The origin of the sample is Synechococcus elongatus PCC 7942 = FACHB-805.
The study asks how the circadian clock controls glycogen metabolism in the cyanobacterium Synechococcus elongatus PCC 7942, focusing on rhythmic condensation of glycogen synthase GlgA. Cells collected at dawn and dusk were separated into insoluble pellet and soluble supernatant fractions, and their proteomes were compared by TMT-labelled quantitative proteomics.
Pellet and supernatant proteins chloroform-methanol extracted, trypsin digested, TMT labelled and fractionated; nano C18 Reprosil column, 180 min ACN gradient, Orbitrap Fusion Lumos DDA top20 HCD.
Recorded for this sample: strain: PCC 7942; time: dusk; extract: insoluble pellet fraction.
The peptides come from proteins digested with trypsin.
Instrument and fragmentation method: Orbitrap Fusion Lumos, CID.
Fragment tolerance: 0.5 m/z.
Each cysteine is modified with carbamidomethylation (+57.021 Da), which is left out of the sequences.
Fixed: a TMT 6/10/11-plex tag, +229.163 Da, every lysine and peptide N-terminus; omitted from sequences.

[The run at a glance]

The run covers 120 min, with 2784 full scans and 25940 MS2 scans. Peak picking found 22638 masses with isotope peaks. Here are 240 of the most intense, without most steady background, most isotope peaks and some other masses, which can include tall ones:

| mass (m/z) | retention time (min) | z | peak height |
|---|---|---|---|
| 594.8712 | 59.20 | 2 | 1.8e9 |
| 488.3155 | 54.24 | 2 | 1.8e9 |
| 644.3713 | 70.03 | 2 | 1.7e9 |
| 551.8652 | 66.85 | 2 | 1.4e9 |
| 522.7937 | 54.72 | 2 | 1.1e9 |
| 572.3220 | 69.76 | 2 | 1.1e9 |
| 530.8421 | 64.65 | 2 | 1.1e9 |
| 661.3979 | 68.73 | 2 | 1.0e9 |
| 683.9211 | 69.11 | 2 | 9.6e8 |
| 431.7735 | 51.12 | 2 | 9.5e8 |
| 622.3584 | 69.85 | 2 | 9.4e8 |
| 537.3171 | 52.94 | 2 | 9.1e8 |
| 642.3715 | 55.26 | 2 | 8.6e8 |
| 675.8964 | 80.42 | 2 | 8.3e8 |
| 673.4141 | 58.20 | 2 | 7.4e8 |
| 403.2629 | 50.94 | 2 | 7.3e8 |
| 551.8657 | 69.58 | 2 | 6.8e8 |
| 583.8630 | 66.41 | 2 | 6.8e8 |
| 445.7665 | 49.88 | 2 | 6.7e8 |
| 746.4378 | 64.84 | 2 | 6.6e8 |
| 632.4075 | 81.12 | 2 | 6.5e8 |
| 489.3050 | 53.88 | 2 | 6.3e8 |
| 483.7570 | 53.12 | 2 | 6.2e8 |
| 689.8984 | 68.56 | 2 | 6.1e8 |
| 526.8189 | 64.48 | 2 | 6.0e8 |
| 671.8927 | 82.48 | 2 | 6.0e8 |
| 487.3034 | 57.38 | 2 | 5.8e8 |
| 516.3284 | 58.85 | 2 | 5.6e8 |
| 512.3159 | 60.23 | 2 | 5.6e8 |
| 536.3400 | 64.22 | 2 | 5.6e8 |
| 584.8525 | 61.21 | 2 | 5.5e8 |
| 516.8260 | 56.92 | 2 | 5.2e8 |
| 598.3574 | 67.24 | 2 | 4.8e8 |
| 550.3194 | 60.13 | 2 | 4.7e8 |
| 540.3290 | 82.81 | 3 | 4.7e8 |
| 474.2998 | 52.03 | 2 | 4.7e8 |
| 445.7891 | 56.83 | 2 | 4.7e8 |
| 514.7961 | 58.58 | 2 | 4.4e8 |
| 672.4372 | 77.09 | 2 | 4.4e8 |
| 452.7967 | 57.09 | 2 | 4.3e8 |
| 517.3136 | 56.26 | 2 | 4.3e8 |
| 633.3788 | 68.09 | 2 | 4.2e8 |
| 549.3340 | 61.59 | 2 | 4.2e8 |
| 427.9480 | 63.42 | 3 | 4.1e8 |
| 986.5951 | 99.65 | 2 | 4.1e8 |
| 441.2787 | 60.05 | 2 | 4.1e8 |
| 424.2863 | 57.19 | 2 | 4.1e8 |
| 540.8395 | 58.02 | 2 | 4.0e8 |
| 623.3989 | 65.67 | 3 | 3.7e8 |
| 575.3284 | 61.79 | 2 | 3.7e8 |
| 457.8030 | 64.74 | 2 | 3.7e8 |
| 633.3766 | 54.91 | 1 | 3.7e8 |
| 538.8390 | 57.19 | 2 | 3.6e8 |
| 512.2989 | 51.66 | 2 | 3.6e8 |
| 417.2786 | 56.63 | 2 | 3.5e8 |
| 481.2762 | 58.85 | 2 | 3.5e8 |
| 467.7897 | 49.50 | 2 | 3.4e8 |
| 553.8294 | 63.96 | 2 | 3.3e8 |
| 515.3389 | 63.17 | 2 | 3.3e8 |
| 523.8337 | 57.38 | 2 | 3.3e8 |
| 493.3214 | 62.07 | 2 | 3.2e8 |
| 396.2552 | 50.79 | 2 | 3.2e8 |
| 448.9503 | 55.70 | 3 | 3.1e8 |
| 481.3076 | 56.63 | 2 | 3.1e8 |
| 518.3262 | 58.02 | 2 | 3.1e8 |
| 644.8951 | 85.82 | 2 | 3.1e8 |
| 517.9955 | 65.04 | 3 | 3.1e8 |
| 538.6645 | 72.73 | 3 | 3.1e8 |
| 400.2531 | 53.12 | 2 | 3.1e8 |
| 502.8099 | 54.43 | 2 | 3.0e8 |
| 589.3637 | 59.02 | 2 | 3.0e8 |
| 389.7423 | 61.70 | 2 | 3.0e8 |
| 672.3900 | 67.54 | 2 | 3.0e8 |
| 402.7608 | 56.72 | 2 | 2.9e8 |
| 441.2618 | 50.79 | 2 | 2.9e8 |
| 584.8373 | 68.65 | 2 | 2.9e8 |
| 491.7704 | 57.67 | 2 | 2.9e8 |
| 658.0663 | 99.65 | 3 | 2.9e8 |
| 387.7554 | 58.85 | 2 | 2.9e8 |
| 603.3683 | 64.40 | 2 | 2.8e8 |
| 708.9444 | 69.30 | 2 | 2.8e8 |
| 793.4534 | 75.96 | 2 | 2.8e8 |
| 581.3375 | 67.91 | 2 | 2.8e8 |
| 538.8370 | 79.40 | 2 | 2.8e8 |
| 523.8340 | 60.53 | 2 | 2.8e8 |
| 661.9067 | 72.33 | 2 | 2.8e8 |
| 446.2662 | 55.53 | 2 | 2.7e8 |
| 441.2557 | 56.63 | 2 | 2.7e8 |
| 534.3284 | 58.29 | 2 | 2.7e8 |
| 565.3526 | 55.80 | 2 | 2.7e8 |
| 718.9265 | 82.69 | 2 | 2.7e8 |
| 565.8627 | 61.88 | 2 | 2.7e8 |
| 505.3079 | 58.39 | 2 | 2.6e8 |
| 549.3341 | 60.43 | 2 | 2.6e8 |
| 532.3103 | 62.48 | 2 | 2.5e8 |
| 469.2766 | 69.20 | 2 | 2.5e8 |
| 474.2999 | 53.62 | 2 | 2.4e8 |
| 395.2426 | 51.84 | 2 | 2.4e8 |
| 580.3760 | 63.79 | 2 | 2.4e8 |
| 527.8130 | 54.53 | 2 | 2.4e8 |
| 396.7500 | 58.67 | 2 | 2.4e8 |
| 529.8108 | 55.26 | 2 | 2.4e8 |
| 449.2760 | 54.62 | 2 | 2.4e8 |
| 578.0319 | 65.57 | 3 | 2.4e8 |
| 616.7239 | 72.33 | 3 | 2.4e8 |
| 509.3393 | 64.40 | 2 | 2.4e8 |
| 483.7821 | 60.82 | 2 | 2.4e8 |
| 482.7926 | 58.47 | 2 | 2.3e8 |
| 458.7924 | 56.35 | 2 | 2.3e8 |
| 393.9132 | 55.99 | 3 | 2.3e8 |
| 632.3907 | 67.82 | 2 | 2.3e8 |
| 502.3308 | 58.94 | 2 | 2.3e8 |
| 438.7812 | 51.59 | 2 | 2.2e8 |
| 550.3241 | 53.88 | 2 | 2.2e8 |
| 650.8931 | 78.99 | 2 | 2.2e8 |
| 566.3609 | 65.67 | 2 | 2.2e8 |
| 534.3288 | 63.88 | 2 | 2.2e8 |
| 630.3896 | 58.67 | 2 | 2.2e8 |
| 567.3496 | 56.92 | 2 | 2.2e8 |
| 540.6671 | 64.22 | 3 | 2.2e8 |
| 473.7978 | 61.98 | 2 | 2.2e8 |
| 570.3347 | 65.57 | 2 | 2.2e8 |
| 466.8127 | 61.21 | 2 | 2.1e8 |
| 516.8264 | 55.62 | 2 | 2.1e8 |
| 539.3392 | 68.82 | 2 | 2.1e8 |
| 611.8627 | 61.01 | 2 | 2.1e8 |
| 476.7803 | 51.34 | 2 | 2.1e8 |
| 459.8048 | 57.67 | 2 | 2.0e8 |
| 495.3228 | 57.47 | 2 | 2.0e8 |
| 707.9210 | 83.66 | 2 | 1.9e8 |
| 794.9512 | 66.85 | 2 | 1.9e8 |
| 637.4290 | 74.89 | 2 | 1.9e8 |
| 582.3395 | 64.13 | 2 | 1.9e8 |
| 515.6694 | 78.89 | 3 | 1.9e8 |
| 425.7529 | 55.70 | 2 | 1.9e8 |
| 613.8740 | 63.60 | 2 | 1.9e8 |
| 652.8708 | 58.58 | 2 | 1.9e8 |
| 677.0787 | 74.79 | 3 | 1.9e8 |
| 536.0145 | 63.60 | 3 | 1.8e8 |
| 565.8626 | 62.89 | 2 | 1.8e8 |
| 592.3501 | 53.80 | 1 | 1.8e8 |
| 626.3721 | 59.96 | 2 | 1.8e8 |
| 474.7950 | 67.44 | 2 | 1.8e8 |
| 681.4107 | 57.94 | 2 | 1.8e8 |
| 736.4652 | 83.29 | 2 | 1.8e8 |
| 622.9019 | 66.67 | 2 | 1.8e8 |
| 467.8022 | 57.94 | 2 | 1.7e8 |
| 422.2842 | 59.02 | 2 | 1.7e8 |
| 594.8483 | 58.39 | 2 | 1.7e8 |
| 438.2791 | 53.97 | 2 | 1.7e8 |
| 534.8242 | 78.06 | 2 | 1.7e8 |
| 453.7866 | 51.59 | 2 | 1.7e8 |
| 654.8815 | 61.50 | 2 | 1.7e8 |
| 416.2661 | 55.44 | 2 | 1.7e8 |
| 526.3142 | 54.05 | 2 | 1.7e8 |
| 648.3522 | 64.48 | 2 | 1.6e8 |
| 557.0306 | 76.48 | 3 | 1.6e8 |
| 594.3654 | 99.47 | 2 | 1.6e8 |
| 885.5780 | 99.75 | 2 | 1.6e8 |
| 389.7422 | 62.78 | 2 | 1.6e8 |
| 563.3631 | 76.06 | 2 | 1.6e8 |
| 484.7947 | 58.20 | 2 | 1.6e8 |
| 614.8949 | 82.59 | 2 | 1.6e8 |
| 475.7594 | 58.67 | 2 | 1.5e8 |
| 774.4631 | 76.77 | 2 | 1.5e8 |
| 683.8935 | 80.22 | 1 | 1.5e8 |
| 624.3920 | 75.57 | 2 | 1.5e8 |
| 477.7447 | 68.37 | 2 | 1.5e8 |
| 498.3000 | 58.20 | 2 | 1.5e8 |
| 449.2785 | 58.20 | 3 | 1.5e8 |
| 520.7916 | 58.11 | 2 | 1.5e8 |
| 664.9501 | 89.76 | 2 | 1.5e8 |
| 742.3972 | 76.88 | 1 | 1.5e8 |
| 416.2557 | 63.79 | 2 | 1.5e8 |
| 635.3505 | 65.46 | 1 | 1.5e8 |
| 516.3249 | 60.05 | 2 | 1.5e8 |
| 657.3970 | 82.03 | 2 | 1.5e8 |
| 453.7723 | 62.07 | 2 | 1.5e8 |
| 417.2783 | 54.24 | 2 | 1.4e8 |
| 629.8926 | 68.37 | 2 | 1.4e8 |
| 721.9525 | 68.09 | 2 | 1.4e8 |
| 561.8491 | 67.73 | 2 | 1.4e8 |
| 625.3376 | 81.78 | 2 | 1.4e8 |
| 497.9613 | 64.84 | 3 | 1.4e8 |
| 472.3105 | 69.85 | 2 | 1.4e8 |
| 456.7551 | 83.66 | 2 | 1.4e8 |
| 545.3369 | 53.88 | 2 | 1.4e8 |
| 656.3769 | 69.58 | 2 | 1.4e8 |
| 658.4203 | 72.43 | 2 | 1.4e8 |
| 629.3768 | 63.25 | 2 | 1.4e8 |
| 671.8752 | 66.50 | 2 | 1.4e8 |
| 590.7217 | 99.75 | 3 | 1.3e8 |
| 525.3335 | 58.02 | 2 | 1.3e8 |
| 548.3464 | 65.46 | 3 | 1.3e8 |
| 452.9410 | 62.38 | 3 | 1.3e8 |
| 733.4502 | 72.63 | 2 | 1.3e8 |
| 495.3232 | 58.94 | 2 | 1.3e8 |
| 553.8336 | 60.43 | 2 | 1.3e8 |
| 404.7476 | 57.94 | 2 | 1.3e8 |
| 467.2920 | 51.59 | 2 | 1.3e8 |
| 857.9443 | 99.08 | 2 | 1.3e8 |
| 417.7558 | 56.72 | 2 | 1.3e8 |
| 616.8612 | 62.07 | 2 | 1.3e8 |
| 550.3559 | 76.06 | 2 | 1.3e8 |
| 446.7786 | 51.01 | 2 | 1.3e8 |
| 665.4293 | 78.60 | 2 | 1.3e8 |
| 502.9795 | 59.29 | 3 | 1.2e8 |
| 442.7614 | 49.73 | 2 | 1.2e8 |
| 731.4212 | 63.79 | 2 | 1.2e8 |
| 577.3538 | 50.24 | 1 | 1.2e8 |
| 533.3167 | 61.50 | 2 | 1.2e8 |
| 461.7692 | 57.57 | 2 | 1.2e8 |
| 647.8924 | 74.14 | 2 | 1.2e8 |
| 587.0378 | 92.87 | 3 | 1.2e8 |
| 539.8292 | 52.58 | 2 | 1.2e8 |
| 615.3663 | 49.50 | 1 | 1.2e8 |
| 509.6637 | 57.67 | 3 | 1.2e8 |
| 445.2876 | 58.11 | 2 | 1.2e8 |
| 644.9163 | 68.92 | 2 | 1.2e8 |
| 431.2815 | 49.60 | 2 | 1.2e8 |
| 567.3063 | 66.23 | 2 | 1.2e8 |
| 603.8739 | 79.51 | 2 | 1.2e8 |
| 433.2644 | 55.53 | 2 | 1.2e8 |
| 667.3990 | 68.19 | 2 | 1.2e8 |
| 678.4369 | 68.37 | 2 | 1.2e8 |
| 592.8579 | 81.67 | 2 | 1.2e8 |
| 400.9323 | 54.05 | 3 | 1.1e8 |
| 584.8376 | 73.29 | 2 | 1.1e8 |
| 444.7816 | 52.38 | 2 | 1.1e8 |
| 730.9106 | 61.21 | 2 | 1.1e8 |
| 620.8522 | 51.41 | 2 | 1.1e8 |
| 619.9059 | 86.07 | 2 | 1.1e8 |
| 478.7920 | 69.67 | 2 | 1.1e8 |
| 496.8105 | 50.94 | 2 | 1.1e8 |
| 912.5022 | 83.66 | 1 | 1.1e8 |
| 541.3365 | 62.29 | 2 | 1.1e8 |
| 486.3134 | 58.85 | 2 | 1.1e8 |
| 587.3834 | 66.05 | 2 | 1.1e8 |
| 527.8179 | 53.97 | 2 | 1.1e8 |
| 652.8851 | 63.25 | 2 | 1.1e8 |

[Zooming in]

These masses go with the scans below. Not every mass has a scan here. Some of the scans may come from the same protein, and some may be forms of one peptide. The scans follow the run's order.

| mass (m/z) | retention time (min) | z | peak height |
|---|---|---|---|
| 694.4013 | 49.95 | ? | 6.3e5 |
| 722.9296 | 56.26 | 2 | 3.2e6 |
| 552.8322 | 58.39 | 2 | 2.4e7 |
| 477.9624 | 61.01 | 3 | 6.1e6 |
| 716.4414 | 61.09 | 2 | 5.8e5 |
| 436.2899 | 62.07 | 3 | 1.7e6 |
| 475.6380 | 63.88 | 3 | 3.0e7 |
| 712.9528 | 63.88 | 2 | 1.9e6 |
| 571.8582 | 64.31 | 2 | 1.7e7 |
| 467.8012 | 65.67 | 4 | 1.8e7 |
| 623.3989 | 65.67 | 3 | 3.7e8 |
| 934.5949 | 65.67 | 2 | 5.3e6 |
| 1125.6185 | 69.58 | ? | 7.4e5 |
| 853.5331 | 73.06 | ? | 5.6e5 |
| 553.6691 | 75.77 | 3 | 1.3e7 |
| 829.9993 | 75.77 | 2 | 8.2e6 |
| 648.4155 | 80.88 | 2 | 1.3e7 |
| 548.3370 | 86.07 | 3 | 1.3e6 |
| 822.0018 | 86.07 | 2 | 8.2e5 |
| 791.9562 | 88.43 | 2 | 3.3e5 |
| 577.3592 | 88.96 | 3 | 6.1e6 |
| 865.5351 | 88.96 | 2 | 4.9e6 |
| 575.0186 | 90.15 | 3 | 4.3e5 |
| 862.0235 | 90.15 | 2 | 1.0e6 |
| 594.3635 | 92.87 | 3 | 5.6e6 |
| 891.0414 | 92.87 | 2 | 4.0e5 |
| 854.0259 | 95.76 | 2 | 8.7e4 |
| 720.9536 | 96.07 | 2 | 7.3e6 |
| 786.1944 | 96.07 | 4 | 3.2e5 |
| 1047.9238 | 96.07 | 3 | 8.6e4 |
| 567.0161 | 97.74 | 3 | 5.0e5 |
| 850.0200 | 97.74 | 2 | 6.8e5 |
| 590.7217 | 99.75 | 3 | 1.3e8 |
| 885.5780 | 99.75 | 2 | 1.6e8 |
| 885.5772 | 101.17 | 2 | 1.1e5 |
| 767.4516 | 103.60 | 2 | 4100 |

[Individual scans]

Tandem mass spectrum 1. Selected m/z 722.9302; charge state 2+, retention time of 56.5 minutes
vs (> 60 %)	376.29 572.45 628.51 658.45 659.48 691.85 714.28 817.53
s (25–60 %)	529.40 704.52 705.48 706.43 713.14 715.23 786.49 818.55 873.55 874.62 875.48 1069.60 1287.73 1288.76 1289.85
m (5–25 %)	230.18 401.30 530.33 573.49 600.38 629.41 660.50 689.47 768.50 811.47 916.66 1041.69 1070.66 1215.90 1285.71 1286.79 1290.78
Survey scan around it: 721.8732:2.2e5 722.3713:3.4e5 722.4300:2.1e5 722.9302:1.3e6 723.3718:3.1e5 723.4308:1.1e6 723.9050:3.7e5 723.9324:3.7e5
Candidate: GNQVSASPVK
Confidence: 0.99
Explained peaks: y1 376.29, b2 401.30, b3 529.40, b3 isotope 530.33, y3 572.45, y3 isotope 573.49, a4 600.38, b4 628.51, b4 isotope 629.41, y4 659.48, y4 isotope 660.50, parent-18^2 714.28, b6-18 768.50, b6 786.49, y6 817.53, y6 isotope 818.55, b7 873.55, b7 isotope 874.62, y7 916.66, b9 1069.60, b9 isotope 1070.66

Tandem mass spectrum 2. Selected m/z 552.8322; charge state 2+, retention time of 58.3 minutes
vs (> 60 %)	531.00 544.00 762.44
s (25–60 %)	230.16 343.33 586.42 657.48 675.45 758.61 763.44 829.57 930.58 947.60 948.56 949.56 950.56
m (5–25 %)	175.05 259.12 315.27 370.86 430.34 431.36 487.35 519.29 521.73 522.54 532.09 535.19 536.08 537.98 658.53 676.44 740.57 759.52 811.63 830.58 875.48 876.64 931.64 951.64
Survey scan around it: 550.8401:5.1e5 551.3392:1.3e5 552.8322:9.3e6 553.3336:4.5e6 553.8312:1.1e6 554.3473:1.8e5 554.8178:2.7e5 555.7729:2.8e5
Candidate: LSGVATATR
Confidence: 0.99
Explained peaks: y1 175.05, y2-17 259.12, a1 315.27, b1 343.33, b2 430.34, b3 487.35, y5 519.29, parent-18^2 544.00, b4 586.42, b5 657.48, b5 isotope 658.53, y7 675.45, y7 isotope 676.44, b6-18 740.57, b6 758.61, b6 isotope 759.52, y8 762.44, y8 isotope 763.44, b7-18 811.63, b7 829.57, b7 isotope 830.58, b8 930.58, b8 isotope 931.64

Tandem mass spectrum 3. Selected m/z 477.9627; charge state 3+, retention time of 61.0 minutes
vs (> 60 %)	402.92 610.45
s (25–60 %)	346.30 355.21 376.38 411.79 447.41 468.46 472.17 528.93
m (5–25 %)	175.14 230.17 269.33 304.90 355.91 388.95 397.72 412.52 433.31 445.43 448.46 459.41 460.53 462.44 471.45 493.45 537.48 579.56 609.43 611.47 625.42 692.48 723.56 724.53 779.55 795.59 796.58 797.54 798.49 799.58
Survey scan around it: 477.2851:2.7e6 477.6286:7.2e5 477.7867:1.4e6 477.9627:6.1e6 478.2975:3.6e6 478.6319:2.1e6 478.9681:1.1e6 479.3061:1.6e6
Candidate: GIHATIYAK
Confidence: 0.99
Explained peaks: b3^2 269.33, b4^2 304.90, b5-18^2 346.30, b5^2 355.21, y1 376.38, b6-18^2 402.92, b6^2 411.79, y2 447.41, parent-18^3 472.17, b7^2 493.45, b8^2 528.93, b3 537.48, y3 610.45, y3 isotope 611.47, y4 723.56

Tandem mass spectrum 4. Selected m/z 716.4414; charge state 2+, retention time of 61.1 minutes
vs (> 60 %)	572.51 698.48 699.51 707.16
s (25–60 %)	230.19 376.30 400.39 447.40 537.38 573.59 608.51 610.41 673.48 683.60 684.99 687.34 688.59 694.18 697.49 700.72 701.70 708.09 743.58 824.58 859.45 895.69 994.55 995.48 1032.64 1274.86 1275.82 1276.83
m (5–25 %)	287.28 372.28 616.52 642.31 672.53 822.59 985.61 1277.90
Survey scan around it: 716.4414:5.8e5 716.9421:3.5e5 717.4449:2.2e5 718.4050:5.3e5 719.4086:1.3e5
Same neutral mass as scan 3, in a different charge state and at about the same time. Shared peaks include scan 3's b3, y1, y2 and y3.
Candidate: GIHATIYAK
Confidence: 0.99
Explained peaks: b1 287.28, a2 372.28, y1 376.30, b2 400.39, y2 447.40, b3 537.38, b4 608.51, y3 610.41, parent-18^2 707.16, b6 822.59, y5 824.58, y6 895.69, b7 985.61, y7 1032.64

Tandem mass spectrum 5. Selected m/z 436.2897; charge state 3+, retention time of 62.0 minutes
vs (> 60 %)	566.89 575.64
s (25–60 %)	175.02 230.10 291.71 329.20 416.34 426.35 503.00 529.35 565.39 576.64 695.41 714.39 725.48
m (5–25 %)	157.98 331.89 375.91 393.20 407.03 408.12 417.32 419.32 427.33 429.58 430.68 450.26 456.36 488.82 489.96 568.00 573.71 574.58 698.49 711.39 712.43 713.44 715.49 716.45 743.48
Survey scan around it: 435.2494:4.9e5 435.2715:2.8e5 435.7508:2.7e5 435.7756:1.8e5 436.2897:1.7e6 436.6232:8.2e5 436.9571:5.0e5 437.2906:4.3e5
Candidate: VPRPVLIQR
Confidence: 0.99
Explained peaks: y1 175.02, b3^2 291.71, b1 329.20, y3 416.34, b2 426.35, y8^2 489.96, b7^2 503.00, y4 529.35, b3-17 565.39, b8^2 566.89, y6 725.48

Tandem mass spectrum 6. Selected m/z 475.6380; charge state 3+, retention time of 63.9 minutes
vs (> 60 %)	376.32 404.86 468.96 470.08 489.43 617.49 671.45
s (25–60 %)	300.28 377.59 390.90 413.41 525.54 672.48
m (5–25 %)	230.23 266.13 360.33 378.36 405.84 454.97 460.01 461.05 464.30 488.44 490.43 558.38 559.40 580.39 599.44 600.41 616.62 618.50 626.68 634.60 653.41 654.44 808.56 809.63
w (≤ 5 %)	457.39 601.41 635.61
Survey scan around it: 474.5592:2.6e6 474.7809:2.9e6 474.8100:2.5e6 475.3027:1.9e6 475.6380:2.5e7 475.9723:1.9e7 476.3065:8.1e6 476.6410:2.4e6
Candidate: NLTLHQLK
Confidence: 0.99
Explained peaks: y1 376.32, y4^2 377.59, b5^2 404.86, b2 457.39, b6-18^2 460.01, b6^2 468.96, y2 489.43, y2 isotope 490.43, b7^2 525.54, b3 558.38, b3 isotope 559.40, y3-18 599.44, y3-17 600.41, y3-17 isotope 601.41, y3 617.49, y3 isotope 618.50, b4-18 653.41, b4 671.45, b4 isotope 672.48, b5 808.56, b5 isotope 809.63

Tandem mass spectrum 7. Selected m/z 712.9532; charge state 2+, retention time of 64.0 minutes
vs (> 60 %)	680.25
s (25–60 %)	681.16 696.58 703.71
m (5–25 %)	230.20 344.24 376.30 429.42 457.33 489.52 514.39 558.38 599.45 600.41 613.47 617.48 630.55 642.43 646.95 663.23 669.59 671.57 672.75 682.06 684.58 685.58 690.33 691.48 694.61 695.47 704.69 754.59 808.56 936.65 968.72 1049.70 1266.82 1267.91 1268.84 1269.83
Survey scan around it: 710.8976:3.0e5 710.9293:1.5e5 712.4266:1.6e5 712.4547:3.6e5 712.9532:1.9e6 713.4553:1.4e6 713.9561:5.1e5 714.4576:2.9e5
The same neutral mass as scan 6, in a different charge state and at about the same time. Recurring here: that scan's b2, b3, b4, b5, y1, y2 and y3.
Candidate: NLTLHQLK
Confidence: 0.99
Explained peaks: b1 344.24, y1 376.30, a2 429.42, b2 457.33, y2 489.52, b3 558.38, y3-18 599.45, y3-17 600.41, y3 617.48, b4 671.57, b4 isotope 672.75, parent-18^2 703.71, y4 754.59, b5 808.56, b6 936.65, y6 968.72, b7 1049.70

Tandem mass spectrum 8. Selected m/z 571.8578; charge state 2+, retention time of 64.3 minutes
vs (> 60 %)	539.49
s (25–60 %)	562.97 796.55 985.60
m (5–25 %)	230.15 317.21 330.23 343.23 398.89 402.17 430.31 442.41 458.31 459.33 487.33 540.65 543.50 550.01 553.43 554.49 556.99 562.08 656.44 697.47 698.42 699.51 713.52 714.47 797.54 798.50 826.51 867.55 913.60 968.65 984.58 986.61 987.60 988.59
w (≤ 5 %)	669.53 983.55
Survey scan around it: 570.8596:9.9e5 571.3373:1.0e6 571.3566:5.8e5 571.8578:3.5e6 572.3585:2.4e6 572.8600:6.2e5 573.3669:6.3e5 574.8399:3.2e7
Candidate: SLGPIVATR
Confidence: 0.99
Explained peaks: b1 317.21, y3-17 330.23, b2 430.31, b3 487.33, parent-18^2 562.97, y6 656.44, a5 669.53, b5 697.47, b5 isotope 698.42, y7 713.52, y7 isotope 714.47, b6 796.55, b6 isotope 797.54, y8 826.51, b7 867.55, b8 968.65

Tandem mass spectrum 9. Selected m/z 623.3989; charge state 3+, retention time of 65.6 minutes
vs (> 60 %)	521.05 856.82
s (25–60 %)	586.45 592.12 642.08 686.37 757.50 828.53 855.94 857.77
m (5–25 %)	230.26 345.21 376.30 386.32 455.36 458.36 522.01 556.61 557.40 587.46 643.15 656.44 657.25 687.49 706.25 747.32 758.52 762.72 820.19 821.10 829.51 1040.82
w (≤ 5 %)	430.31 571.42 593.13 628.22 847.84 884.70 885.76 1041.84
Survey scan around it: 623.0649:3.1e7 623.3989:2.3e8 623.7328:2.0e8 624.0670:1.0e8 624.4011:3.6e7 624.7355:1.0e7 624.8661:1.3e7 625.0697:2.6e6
Candidate: DLVEAAPKPIK
Confidence: 0.99
Explained peaks: b1 345.21, y1 376.30, a2 430.31, b2 458.36, y5^2 521.05, y6^2 556.61, y3 586.45, y3 isotope 587.46, y7^2 592.12, b8^2 642.08, y8^2 656.44, b4 686.37, b4 isotope 687.49, y9^2 706.25, b10^2 747.32, b5 757.50, b5 isotope 758.52, y10^2 762.72, b6 828.53, b6 isotope 829.51, y5 1040.82, y5 isotope 1041.84

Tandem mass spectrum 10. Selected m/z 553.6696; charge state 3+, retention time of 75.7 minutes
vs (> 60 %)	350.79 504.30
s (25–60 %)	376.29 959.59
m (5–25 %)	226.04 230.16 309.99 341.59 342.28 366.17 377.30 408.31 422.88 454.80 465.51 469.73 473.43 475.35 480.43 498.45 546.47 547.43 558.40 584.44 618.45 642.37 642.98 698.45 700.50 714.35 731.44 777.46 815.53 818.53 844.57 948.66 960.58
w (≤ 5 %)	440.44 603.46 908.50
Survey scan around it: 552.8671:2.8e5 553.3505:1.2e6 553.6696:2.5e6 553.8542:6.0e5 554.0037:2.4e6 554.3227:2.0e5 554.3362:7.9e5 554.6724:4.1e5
Candidate: M(+15.99)LQLLDPQVK
Confidence: 0.99
Explained peaks: y4^2 350.79, y1 376.29, y5^2 408.31, b5^2 422.88, y2 475.35, b6^2 480.43, y3 603.46, b3 618.45, b9^2 or y9^2 642.37, y4 700.50, b4-17 714.35, b4 731.44, y5 815.53, b5 844.57, b6 959.59, b6 isotope 960.58

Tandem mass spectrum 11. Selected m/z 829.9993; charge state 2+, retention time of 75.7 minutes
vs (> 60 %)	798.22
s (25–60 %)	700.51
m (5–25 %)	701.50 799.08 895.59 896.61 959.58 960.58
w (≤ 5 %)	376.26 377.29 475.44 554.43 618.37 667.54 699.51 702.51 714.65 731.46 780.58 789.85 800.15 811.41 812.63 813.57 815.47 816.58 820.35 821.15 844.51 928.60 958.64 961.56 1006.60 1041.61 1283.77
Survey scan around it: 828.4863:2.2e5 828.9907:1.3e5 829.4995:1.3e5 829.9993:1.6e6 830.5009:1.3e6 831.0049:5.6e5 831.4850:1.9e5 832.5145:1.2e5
Same neutral mass as scan 10, in a different charge state and at about the same time. The peaks in common include that scan's b3, b4, b5, b6, y1, y4 and y5.
Candidate: M(+15.99)LQLLDPQVK
Confidence: 0.99
Explained peaks: y1 376.26, b3 618.37, y4 700.51, y4 isotope 701.50, b4 731.46, y5 815.47, parent-18^2 821.15, b5 844.51, y6 928.60, b6 959.58, b6 isotope 960.58, b9 1283.77

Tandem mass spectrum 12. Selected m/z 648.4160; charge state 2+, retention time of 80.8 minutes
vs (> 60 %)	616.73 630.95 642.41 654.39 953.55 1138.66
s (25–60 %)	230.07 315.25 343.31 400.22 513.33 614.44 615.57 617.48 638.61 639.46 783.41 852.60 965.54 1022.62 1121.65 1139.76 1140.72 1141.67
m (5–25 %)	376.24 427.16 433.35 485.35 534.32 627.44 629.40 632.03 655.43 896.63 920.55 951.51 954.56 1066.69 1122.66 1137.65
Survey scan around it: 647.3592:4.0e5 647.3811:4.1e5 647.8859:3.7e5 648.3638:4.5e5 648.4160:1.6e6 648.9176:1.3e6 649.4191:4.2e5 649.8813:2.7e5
Candidate: LGIEPILGVR
Confidence: 0.99
Explained peaks: a1 315.25, b1 343.31, b2 400.22, y4-17 427.16, a3 485.35, b3 513.33, b4 642.41, y6 654.39, y6 isotope 655.43, y7 783.41, b6 852.60, y8 896.63, y9 953.55, y9 isotope 954.56, b7 965.54, b8 1022.62, b9 1121.65, b9 isotope 1122.66

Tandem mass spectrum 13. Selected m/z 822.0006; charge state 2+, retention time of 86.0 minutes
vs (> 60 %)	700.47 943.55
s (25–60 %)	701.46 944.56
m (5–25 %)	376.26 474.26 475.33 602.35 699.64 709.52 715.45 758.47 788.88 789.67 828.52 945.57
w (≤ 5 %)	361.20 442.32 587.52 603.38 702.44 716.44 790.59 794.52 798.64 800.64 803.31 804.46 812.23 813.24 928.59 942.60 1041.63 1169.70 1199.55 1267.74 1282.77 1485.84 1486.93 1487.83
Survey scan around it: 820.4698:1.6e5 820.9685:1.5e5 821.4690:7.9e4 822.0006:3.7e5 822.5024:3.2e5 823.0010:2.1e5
Compared with scan 11, the neutral mass is about 16.00 Da lighter. Shared peaks include scan 11's y1, y4 and y6. Shifted by that mass: that scan's b3 to 602.35, b4 to 715.45, b5 to 828.52, b6 to 943.55, b9 to 1267.74.
Candidate: MLQLLDPQVK
Confidence: 0.99
Explained peaks: b1 361.20, y1 376.26, b2 474.26, y2 475.33, b3 602.35, y3 603.38, y4 700.47, y4 isotope 701.46, b4 715.45, b4 isotope 716.44, b5 828.52, y6 928.59, b6 943.55, b6 isotope 944.56, y7 1041.63, y8 1169.70, b9 1267.74, y9 1282.77

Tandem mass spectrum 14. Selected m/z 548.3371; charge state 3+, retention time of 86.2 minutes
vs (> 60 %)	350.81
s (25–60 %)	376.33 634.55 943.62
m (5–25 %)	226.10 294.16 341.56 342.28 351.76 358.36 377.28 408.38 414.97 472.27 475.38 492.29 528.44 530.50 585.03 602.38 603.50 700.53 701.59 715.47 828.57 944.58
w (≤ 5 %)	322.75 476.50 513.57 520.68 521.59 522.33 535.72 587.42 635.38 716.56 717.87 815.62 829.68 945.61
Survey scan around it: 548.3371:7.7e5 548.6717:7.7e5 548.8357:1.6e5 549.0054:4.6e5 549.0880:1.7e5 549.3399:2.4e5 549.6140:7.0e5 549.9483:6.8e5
The same neutral mass as scan 13, in a different charge state and at about the same time. Shared peaks include that scan's b3, b4, b5, b6, y1, y2 and y4.
Candidate: MLQLLDPQVK
Confidence: 0.99
Explained peaks: y4^2 350.81, y1 376.33, y1 isotope 377.28, y5^2 408.38, b5^2 414.97, b6^2 472.27, y2 475.38, y2 isotope 476.50, b8^2 585.03, b3 602.38, b9^2 634.55, y4 700.53, y4 isotope 701.59, b4 715.47, b4 isotope 716.56, y5 815.62, b5 828.57, b5 isotope 829.68, b6 943.62, b6 isotope 944.58

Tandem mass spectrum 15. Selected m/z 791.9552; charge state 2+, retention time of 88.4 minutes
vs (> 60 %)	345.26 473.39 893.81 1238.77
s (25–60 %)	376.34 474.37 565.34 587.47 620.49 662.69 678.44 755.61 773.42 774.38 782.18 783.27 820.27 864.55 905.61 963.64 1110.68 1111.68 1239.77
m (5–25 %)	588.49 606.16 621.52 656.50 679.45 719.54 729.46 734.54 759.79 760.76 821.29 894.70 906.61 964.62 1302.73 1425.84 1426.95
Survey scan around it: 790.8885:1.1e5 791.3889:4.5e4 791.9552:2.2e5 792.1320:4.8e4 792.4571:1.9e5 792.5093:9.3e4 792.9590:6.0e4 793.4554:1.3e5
Candidate: N(+0.98)GYIWVFPK
Confidence: 0.99
Explained peaks: b1 345.26, y1 376.34, y2 473.39, y2 isotope 474.37, b3 565.34, y3 620.49, y3 isotope 621.52, b4 678.44, b4 isotope 679.45, y4 719.54, parent-18^2 783.27, b5 864.55, y5 905.61, y5 isotope 906.61, b6 963.64, b6 isotope 964.62, b7 1110.68, b7 isotope 1111.68, y8 1238.77, y8 isotope 1239.77

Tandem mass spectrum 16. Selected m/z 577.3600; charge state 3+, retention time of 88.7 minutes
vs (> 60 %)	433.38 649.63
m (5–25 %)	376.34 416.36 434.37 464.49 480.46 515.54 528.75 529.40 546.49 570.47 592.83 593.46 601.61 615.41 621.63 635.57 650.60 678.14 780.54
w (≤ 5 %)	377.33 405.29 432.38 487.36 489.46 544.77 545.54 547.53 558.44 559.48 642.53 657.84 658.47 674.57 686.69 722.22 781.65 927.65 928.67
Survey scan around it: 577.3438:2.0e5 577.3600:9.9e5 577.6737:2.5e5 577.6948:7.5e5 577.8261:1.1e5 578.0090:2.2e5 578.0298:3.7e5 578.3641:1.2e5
Candidate: AVGLPLFEQIGK
Confidence: 0.99
Explained peaks: y1 376.34, y1 isotope 377.33, y2-17 416.36, y2 433.38, y2 isotope 434.37, b7^2 464.49, y3 546.49, y3 isotope 547.53, b4 570.47, b9^2 592.83, b10^2 649.63, y4 674.57, b11^2 678.14, b6 780.54, b6 isotope 781.65, b7 927.65, b7 isotope 928.67

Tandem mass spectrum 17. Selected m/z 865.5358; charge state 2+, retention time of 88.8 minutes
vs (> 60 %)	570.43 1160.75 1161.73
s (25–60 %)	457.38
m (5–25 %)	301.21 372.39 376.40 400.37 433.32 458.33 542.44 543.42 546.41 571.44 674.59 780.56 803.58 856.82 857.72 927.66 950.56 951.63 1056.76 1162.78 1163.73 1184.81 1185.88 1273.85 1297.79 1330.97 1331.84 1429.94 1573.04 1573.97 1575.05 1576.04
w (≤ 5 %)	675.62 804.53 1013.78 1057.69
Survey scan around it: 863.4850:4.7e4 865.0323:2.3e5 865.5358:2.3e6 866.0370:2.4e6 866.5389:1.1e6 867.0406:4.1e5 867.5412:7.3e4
The same neutral mass as scan 16, at another charge and at about the same time. Shared peaks include that scan's b4, b6, b7, y1, y2, y3 and y4.
Candidate: AVGLPLFEQIGK
Confidence: 0.99
Explained peaks: b1 301.21, a2 372.39, y1 376.40, b2 400.37, y2 433.32, b3 457.38, b3 isotope 458.33, a4 542.44, y3 546.41, b4 570.43, b4 isotope 571.44, y4 674.59, y4 isotope 675.62, b6 780.56, y5 803.58, y5 isotope 804.53, parent-18^2 856.82, b7 927.66, y6 950.56, y6 isotope 951.63, b8 1056.76, b8 isotope 1057.69, y8 1160.75, y8 isotope 1161.73, b9 1184.81, b9 isotope 1185.88, y9 1273.85, b10 1297.79, y10 1330.97, y10 isotope 1331.84, y11 1429.94

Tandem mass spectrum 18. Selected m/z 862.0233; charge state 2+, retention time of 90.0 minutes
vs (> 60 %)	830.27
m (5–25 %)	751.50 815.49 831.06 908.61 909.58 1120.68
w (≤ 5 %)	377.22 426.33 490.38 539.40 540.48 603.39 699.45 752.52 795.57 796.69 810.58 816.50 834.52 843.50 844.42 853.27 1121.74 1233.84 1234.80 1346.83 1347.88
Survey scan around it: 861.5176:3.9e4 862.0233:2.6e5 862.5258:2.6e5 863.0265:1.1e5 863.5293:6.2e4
Candidate: M(+15.99)ILPDLPLPTVIR
Confidence: 0.90
Explained peaks: b1 377.22, b3 603.39, b5 815.49, b5 isotope 816.50, y8 908.61, y8 isotope 909.58, y10 1120.68, y10 isotope 1121.74, y11 1233.84, y11 isotope 1234.80

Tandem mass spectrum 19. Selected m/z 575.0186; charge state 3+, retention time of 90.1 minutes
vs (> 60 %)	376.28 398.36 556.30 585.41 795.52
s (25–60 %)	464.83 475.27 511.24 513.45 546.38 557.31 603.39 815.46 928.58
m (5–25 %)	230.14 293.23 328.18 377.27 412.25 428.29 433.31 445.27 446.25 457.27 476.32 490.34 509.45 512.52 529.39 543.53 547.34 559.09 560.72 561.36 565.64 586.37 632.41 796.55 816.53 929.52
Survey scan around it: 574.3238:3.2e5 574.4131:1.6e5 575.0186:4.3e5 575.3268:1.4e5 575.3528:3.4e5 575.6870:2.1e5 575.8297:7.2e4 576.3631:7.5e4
Candidate: M(+15.99)ILPDLPLPTVIR
Confidence: 0.99
Explained peaks: y5^2 293.23, y7^2 398.36, b6^2 464.83, b2 490.34, y9^2 512.52, b7^2 513.45, y10^2 or b8-18^2 560.72, y5 585.41, y5 isotope 586.37, b3 603.39, y7 795.52, y7 isotope 796.55, b5 815.46, b5 isotope 816.53, b6 928.58, b6 isotope 929.52

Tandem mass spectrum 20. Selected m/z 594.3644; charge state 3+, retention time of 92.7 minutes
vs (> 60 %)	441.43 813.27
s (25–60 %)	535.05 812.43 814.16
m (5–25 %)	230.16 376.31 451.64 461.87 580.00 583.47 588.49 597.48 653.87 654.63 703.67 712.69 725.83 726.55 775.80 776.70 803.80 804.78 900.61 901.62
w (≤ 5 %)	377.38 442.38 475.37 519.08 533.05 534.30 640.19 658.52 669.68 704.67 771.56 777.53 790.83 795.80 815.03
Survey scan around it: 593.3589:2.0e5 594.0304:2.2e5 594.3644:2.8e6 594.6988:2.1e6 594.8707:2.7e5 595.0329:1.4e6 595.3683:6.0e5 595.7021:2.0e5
Candidate: no reliable match

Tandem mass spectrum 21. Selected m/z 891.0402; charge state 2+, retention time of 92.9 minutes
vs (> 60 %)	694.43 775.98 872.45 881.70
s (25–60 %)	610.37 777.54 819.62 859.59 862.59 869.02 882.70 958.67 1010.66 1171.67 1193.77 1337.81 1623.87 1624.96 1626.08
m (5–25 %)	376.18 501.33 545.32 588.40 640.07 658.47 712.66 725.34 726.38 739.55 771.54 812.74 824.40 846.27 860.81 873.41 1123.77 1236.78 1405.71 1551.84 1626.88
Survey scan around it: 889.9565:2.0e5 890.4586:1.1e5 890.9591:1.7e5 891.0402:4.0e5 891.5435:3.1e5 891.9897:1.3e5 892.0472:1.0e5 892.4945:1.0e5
Candidate: TLTLLEAAELVK and a sodium ion in place of a proton (+21.982 Da), position not fixed by the fragments
Confidence: 0.90
Explained peaks: y1 376.18, b3 545.32, y3 588.40, b4 658.47, y4 739.55, b5 771.54, y6 881.70, y6 isotope 882.70, y7 1010.66, y8 1123.77, b9 1193.77, y9 1236.78, y10 1337.81, b11 1405.71

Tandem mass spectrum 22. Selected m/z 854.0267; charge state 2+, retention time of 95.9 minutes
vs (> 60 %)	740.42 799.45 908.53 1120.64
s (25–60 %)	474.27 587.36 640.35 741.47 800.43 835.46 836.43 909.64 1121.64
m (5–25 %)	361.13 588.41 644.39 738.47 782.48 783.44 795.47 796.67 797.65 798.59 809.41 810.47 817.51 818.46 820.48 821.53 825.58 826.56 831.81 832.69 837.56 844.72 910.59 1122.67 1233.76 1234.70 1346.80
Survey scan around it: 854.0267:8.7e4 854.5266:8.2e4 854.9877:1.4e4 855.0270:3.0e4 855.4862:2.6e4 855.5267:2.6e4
Against scan 18, this peptide measures about 15.99 Da lighter. The peaks in common include scan 18's y8, y10 and y11. Moved by the same mass: scan 18's b1 to 361.13, b3 to 587.36, b5 to 799.45.
Candidate: MILPDLPLPTVIR
Confidence: 0.99
Explained peaks: b1 361.13, b2 474.27, b3 587.36, b3 isotope 588.41, y7 795.47, b5 799.45, b5 isotope 800.43, y8 908.53, y8 isotope 909.64, y10 1120.64, y10 isotope 1121.64, b8 1122.67, y11 1233.76, y11 isotope 1234.70, y12 1346.80

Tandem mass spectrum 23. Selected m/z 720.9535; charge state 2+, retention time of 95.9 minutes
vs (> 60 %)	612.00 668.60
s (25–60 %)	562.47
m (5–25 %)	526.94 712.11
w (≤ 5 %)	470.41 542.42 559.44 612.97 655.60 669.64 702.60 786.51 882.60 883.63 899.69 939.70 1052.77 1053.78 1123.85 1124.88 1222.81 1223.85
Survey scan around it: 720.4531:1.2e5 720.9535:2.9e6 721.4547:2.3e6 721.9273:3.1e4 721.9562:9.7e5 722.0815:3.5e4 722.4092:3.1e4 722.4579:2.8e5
Candidate: QAILGGLGLAVLS
Confidence: 0.90
Explained peaks: b3 542.42, y6 559.44, b4 655.60, parent-18^2 712.11, y9 786.51, b7 882.60, b7 isotope 883.63, y10 899.69, b8 939.70, b9 1052.77, b9 isotope 1053.78, b10 1123.85, b10 isotope 1124.88, b11 1222.81, b11 isotope 1223.85

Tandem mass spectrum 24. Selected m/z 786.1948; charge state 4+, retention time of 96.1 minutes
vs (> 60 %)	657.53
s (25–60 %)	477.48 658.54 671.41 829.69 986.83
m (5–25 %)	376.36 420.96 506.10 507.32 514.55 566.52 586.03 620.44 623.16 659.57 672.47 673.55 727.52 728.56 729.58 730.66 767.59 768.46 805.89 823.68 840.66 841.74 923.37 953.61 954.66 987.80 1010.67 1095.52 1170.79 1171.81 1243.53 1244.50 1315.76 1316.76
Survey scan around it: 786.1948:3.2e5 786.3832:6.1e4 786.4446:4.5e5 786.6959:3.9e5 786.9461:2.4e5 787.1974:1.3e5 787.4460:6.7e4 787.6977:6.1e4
Candidate: IANAQLIGCPGCYPTASLLALAPALK
Confidence: 0.90
Explained peaks: y1 376.36, b6^2 420.96, b7^2 477.48, b8^2 506.10, b9^2 586.03, y4 657.53, y4 isotope 658.54, b5 727.52, y5 728.56, y5 isotope 729.58, y14^2 829.69, b6 840.66, b15^2 923.37, b7 953.61, b7 isotope 954.66, y17^2 986.83, b8 1010.67, y19^2 1095.52, b9 1170.79, b9 isotope 1171.81, b22^2 1243.53

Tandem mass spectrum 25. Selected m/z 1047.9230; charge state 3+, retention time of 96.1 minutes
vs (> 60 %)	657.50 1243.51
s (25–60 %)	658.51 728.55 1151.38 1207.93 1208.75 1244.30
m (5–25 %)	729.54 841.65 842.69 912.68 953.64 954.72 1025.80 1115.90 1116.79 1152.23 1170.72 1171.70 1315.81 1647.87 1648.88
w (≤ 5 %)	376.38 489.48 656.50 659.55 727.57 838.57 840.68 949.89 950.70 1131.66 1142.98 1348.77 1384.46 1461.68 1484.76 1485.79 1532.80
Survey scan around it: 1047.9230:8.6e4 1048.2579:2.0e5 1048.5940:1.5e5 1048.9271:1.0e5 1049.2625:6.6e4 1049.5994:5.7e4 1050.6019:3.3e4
The same neutral mass as scan 24, in a different charge state and at about the same time. Recurring here: that scan's b5, b6, b7, b9, b22^2, y1, y4 and y5.
Candidate: IANAQLIGCPGCYPTASLLALAPALK
Confidence: 0.99
Explained peaks: y1 376.38, y2 489.48, y4 657.50, y4 isotope 658.51, b5 727.57, y5 728.55, y5 isotope 729.54, b6 840.68, y6 841.65, y6 isotope 842.69, y7 912.68, b7 953.64, b7 isotope 954.72, y8 1025.80, b19^2 1115.90, b20^2 1151.38, b9 1170.72, b9 isotope 1171.70, b21^2 1207.93, b22^2 1243.51, b12 1484.76, b12 isotope 1485.79, b13 1647.87, b13 isotope 1648.88

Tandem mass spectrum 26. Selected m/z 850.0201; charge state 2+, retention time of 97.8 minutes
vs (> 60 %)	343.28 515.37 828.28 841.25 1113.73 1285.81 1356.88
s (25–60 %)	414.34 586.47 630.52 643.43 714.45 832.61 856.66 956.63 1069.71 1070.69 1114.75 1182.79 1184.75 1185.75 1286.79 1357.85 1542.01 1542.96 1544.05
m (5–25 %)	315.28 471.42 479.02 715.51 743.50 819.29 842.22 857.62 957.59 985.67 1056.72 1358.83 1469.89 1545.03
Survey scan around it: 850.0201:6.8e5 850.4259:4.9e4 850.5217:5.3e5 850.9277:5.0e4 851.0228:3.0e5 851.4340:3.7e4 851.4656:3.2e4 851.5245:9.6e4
Candidate: LATAGAELLLQTLR
Confidence: 0.99
Explained peaks: a1 315.28, b1 343.28, b2 414.34, b3 515.37, b4 586.47, y5 630.52, b5 643.43, b6 714.45, b6 isotope 715.51, y6 743.50, parent-18^2 841.25, y7 856.66, y7 isotope 857.62, b8 956.63, b8 isotope 957.59, y8 985.67, y9 1056.72, b9 1069.71, b9 isotope 1070.69, y10 1113.73, y10 isotope 1114.75, b10 1182.79, y11 1184.75, y11 isotope 1185.75, y12 1285.81, y12 isotope 1286.79, y13 1356.88, y13 isotope 1357.85

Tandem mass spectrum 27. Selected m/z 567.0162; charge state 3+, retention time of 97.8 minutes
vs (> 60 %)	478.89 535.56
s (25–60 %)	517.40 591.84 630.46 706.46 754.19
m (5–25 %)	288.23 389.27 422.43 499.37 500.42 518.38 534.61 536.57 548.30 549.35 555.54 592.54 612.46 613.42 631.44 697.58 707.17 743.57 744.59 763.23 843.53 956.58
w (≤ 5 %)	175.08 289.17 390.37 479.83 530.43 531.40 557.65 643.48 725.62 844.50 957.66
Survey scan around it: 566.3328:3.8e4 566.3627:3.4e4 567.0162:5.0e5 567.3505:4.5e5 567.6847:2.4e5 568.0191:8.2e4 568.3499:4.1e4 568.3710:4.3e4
The same neutral mass as scan 26, at another charge and at about the same time. Recurring here: scan 26's b8, y5 and y6.
Candidate: LATAGAELLLQTLR
Confidence: 0.99
Explained peaks: y1 175.08, y2 288.23, y3 389.27, y3 isotope 390.37, b7^2 422.43, b8^2 478.89, y4-18 499.37, y4 517.40, y4 isotope 518.38, b9^2 535.56, y10-18^2 548.30, y10^2 557.65, b10^2 591.84, y5-18 612.46, y5 630.46, y5 isotope 631.44, b12-18^2 697.58, b12^2 706.46, y6-18 725.62, y6 743.57, y6 isotope 744.59, b13-18^2 754.19, b13^2 763.23, b7 843.53, b7 isotope 844.50, b8 956.58, b8 isotope 957.66

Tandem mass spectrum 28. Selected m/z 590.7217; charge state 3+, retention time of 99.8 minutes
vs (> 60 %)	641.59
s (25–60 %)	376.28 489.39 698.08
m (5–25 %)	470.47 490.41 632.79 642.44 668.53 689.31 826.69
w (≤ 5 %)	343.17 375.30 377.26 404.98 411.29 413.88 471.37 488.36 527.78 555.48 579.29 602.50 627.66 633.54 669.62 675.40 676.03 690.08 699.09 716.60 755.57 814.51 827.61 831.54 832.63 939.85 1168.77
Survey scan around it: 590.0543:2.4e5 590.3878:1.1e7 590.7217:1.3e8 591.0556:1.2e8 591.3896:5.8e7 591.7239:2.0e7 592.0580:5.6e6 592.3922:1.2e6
Candidate: IVLLSAIDNLIK
Confidence: 0.99
Explained peaks: y1 376.28, y1 isotope 377.26, b6-18^2 404.98, b7^2 470.47, y2 489.39, y2 isotope 490.41, b3 555.48, y3 602.50, b10^2 641.59, b4 668.53, b4 isotope 669.62, b11^2 698.08, b5 755.57, b6 826.69, b6 isotope 827.61, b7 939.85, b9 1168.77

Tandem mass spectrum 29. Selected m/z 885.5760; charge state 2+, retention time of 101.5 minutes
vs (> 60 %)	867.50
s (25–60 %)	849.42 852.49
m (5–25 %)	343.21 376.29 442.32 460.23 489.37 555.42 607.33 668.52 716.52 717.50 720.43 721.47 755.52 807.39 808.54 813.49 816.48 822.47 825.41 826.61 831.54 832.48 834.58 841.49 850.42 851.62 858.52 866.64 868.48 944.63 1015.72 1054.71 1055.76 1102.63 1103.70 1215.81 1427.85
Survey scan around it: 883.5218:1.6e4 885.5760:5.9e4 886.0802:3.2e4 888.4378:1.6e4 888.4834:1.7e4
The same neutral mass as scan 28, in a different charge state, but 2 min later. Shared peaks include scan 28's b3, b4, b5, b6, y1 and y2.
Candidate: IVLLSAIDNLIK
Confidence: 0.99
Explained peaks: b1 343.21, y1 376.29, b2 442.32, y2 489.37, b3 555.42, b4 668.52, y4 716.52, y4 isotope 717.50, b5 755.52, b6-18 808.54, y5-18 813.49, b6 826.61, y5 831.54, y5 isotope 832.48, y6 944.63, y7 1015.72, b8 1054.71, b8 isotope 1055.76, y8 1102.63, y8 isotope 1103.70, y9 1215.81, y11 1427.85

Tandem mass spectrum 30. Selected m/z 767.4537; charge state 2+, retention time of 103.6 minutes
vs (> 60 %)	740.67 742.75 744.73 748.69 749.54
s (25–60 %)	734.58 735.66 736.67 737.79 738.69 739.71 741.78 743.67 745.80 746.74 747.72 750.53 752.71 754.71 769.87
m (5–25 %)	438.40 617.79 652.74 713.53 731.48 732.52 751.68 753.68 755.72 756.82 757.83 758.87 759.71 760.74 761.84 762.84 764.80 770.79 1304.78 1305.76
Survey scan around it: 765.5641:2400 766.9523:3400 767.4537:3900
Candidate: no confident match

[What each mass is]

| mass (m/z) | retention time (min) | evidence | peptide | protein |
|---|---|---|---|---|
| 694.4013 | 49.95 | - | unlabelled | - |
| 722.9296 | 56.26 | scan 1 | GNQVSASPVK | fmt |
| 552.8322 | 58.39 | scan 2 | LSGVATATR | Probable nicotinate-nucleotide pyrophosphorylase [carboxylating] (Q31PN8) |
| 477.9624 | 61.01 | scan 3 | GIHATIYAK | argC |
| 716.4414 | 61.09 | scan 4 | GIHATIYAK | argC |
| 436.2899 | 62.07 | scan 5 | VPRPVLIQR | tig |
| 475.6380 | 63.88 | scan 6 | NLTLHQLK | cmpR |
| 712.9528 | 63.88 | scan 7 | NLTLHQLK | cmpR |
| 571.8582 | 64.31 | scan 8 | SLGPIVATR | fmt |
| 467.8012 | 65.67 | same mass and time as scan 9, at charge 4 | DLVEAAPKPIK | rplL |
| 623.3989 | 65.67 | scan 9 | DLVEAAPKPIK | rplL |
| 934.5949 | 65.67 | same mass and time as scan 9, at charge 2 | DLVEAAPKPIK | rplL |
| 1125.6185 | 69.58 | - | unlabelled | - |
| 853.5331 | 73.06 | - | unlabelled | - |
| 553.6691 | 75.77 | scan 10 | M(+15.99)LQLLDPQVK | Probable nicotinate-nucleotide pyrophosphorylase [carboxylating] (Q31PN8) |
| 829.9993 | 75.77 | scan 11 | M(+15.99)LQLLDPQVK | Probable nicotinate-nucleotide pyrophosphorylase [carboxylating] (Q31PN8) |
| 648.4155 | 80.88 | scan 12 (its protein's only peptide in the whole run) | LGIEPILGVR | speA (rests on one peptide) |
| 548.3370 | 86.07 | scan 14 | MLQLLDPQVK | Probable nicotinate-nucleotide pyrophosphorylase [carboxylating] (Q31PN8) |
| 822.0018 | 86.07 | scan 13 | MLQLLDPQVK | Probable nicotinate-nucleotide pyrophosphorylase [carboxylating] (Q31PN8) |
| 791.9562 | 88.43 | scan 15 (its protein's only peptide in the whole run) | N(+0.98)GYIWVFPK | Geranylgeranyl reductase (Q31QX9) (rests on one peptide) |
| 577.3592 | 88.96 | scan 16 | AVGLPLFEQIGK | cmpR |
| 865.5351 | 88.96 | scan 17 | AVGLPLFEQIGK | cmpR |
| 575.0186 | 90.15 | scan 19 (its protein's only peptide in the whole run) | M(+15.99)ILPDLPLPTVIR | HNH nuclease (Q31L37) (rests on one peptide) |
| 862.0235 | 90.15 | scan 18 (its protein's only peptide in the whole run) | M(+15.99)ILPDLPLPTVIR | HNH nuclease (Q31L37) (rests on one peptide) |
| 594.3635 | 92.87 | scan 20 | unlabelled | - |
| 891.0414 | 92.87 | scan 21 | TLTLLEAAELVK, carrying a sodium ion in place of a proton (+21.982 Da) at an undetermined site | rplL |
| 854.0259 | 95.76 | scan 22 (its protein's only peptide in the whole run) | MILPDLPLPTVIR | HNH nuclease (Q31L37) (rests on one peptide) |
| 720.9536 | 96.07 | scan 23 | QAILGGLGLAVLS | cmpR |
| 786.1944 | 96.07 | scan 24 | IANAQLIGCPGCYPTASLLALAPALK | argC |
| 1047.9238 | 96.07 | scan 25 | IANAQLIGCPGCYPTASLLALAPALK | argC |
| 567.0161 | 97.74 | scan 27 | LATAGAELLLQTLR | fmt |
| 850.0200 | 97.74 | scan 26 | LATAGAELLLQTLR | fmt |
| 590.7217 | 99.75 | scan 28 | IVLLSAIDNLIK | argC |
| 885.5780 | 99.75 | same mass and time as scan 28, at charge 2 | IVLLSAIDNLIK | argC |
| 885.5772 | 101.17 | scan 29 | IVLLSAIDNLIK | argC |
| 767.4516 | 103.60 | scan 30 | unlabelled | - |

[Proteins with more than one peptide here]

- Scans 1, 8, 26 and 27: 3 peptides of Methionyl-tRNA formyltransferase (fmt, Q31LC9). These scans cover residues 41-50, 170-183 and 283-291 of its 327 residues.
- Scans 2, 10, 11, 13 and 14: 2 peptides of Probable nicotinate-nucleotide pyrophosphorylase [carboxylating] (Synpcc7942_0951, Q31PN8). These scans cover residues 58-67 and 108-116 of its 282 residues.
- Scans 3, 4, 24, 25, 28 and 29: 3 peptides of N-acetyl-gamma-glutamyl-phosphate reductase (argC, Q31NA6). These scans cover residues 144-169, 246-254 and 312-323 of its 352 residues.
- Scans 6, 7, 16, 17 and 23: 3 peptides of HTH-type transcriptional activator CmpR (cmpR, Q9F1R2). These scans cover residues 3-10, 45-56 and 231-243 of its 323 residues.
- Scans 9 and 21: 2 peptides of Large ribosomal subunit protein bL12 (rplL, Q31QK6). These scans cover residues 14-25 and 93-103 of its 128 residues.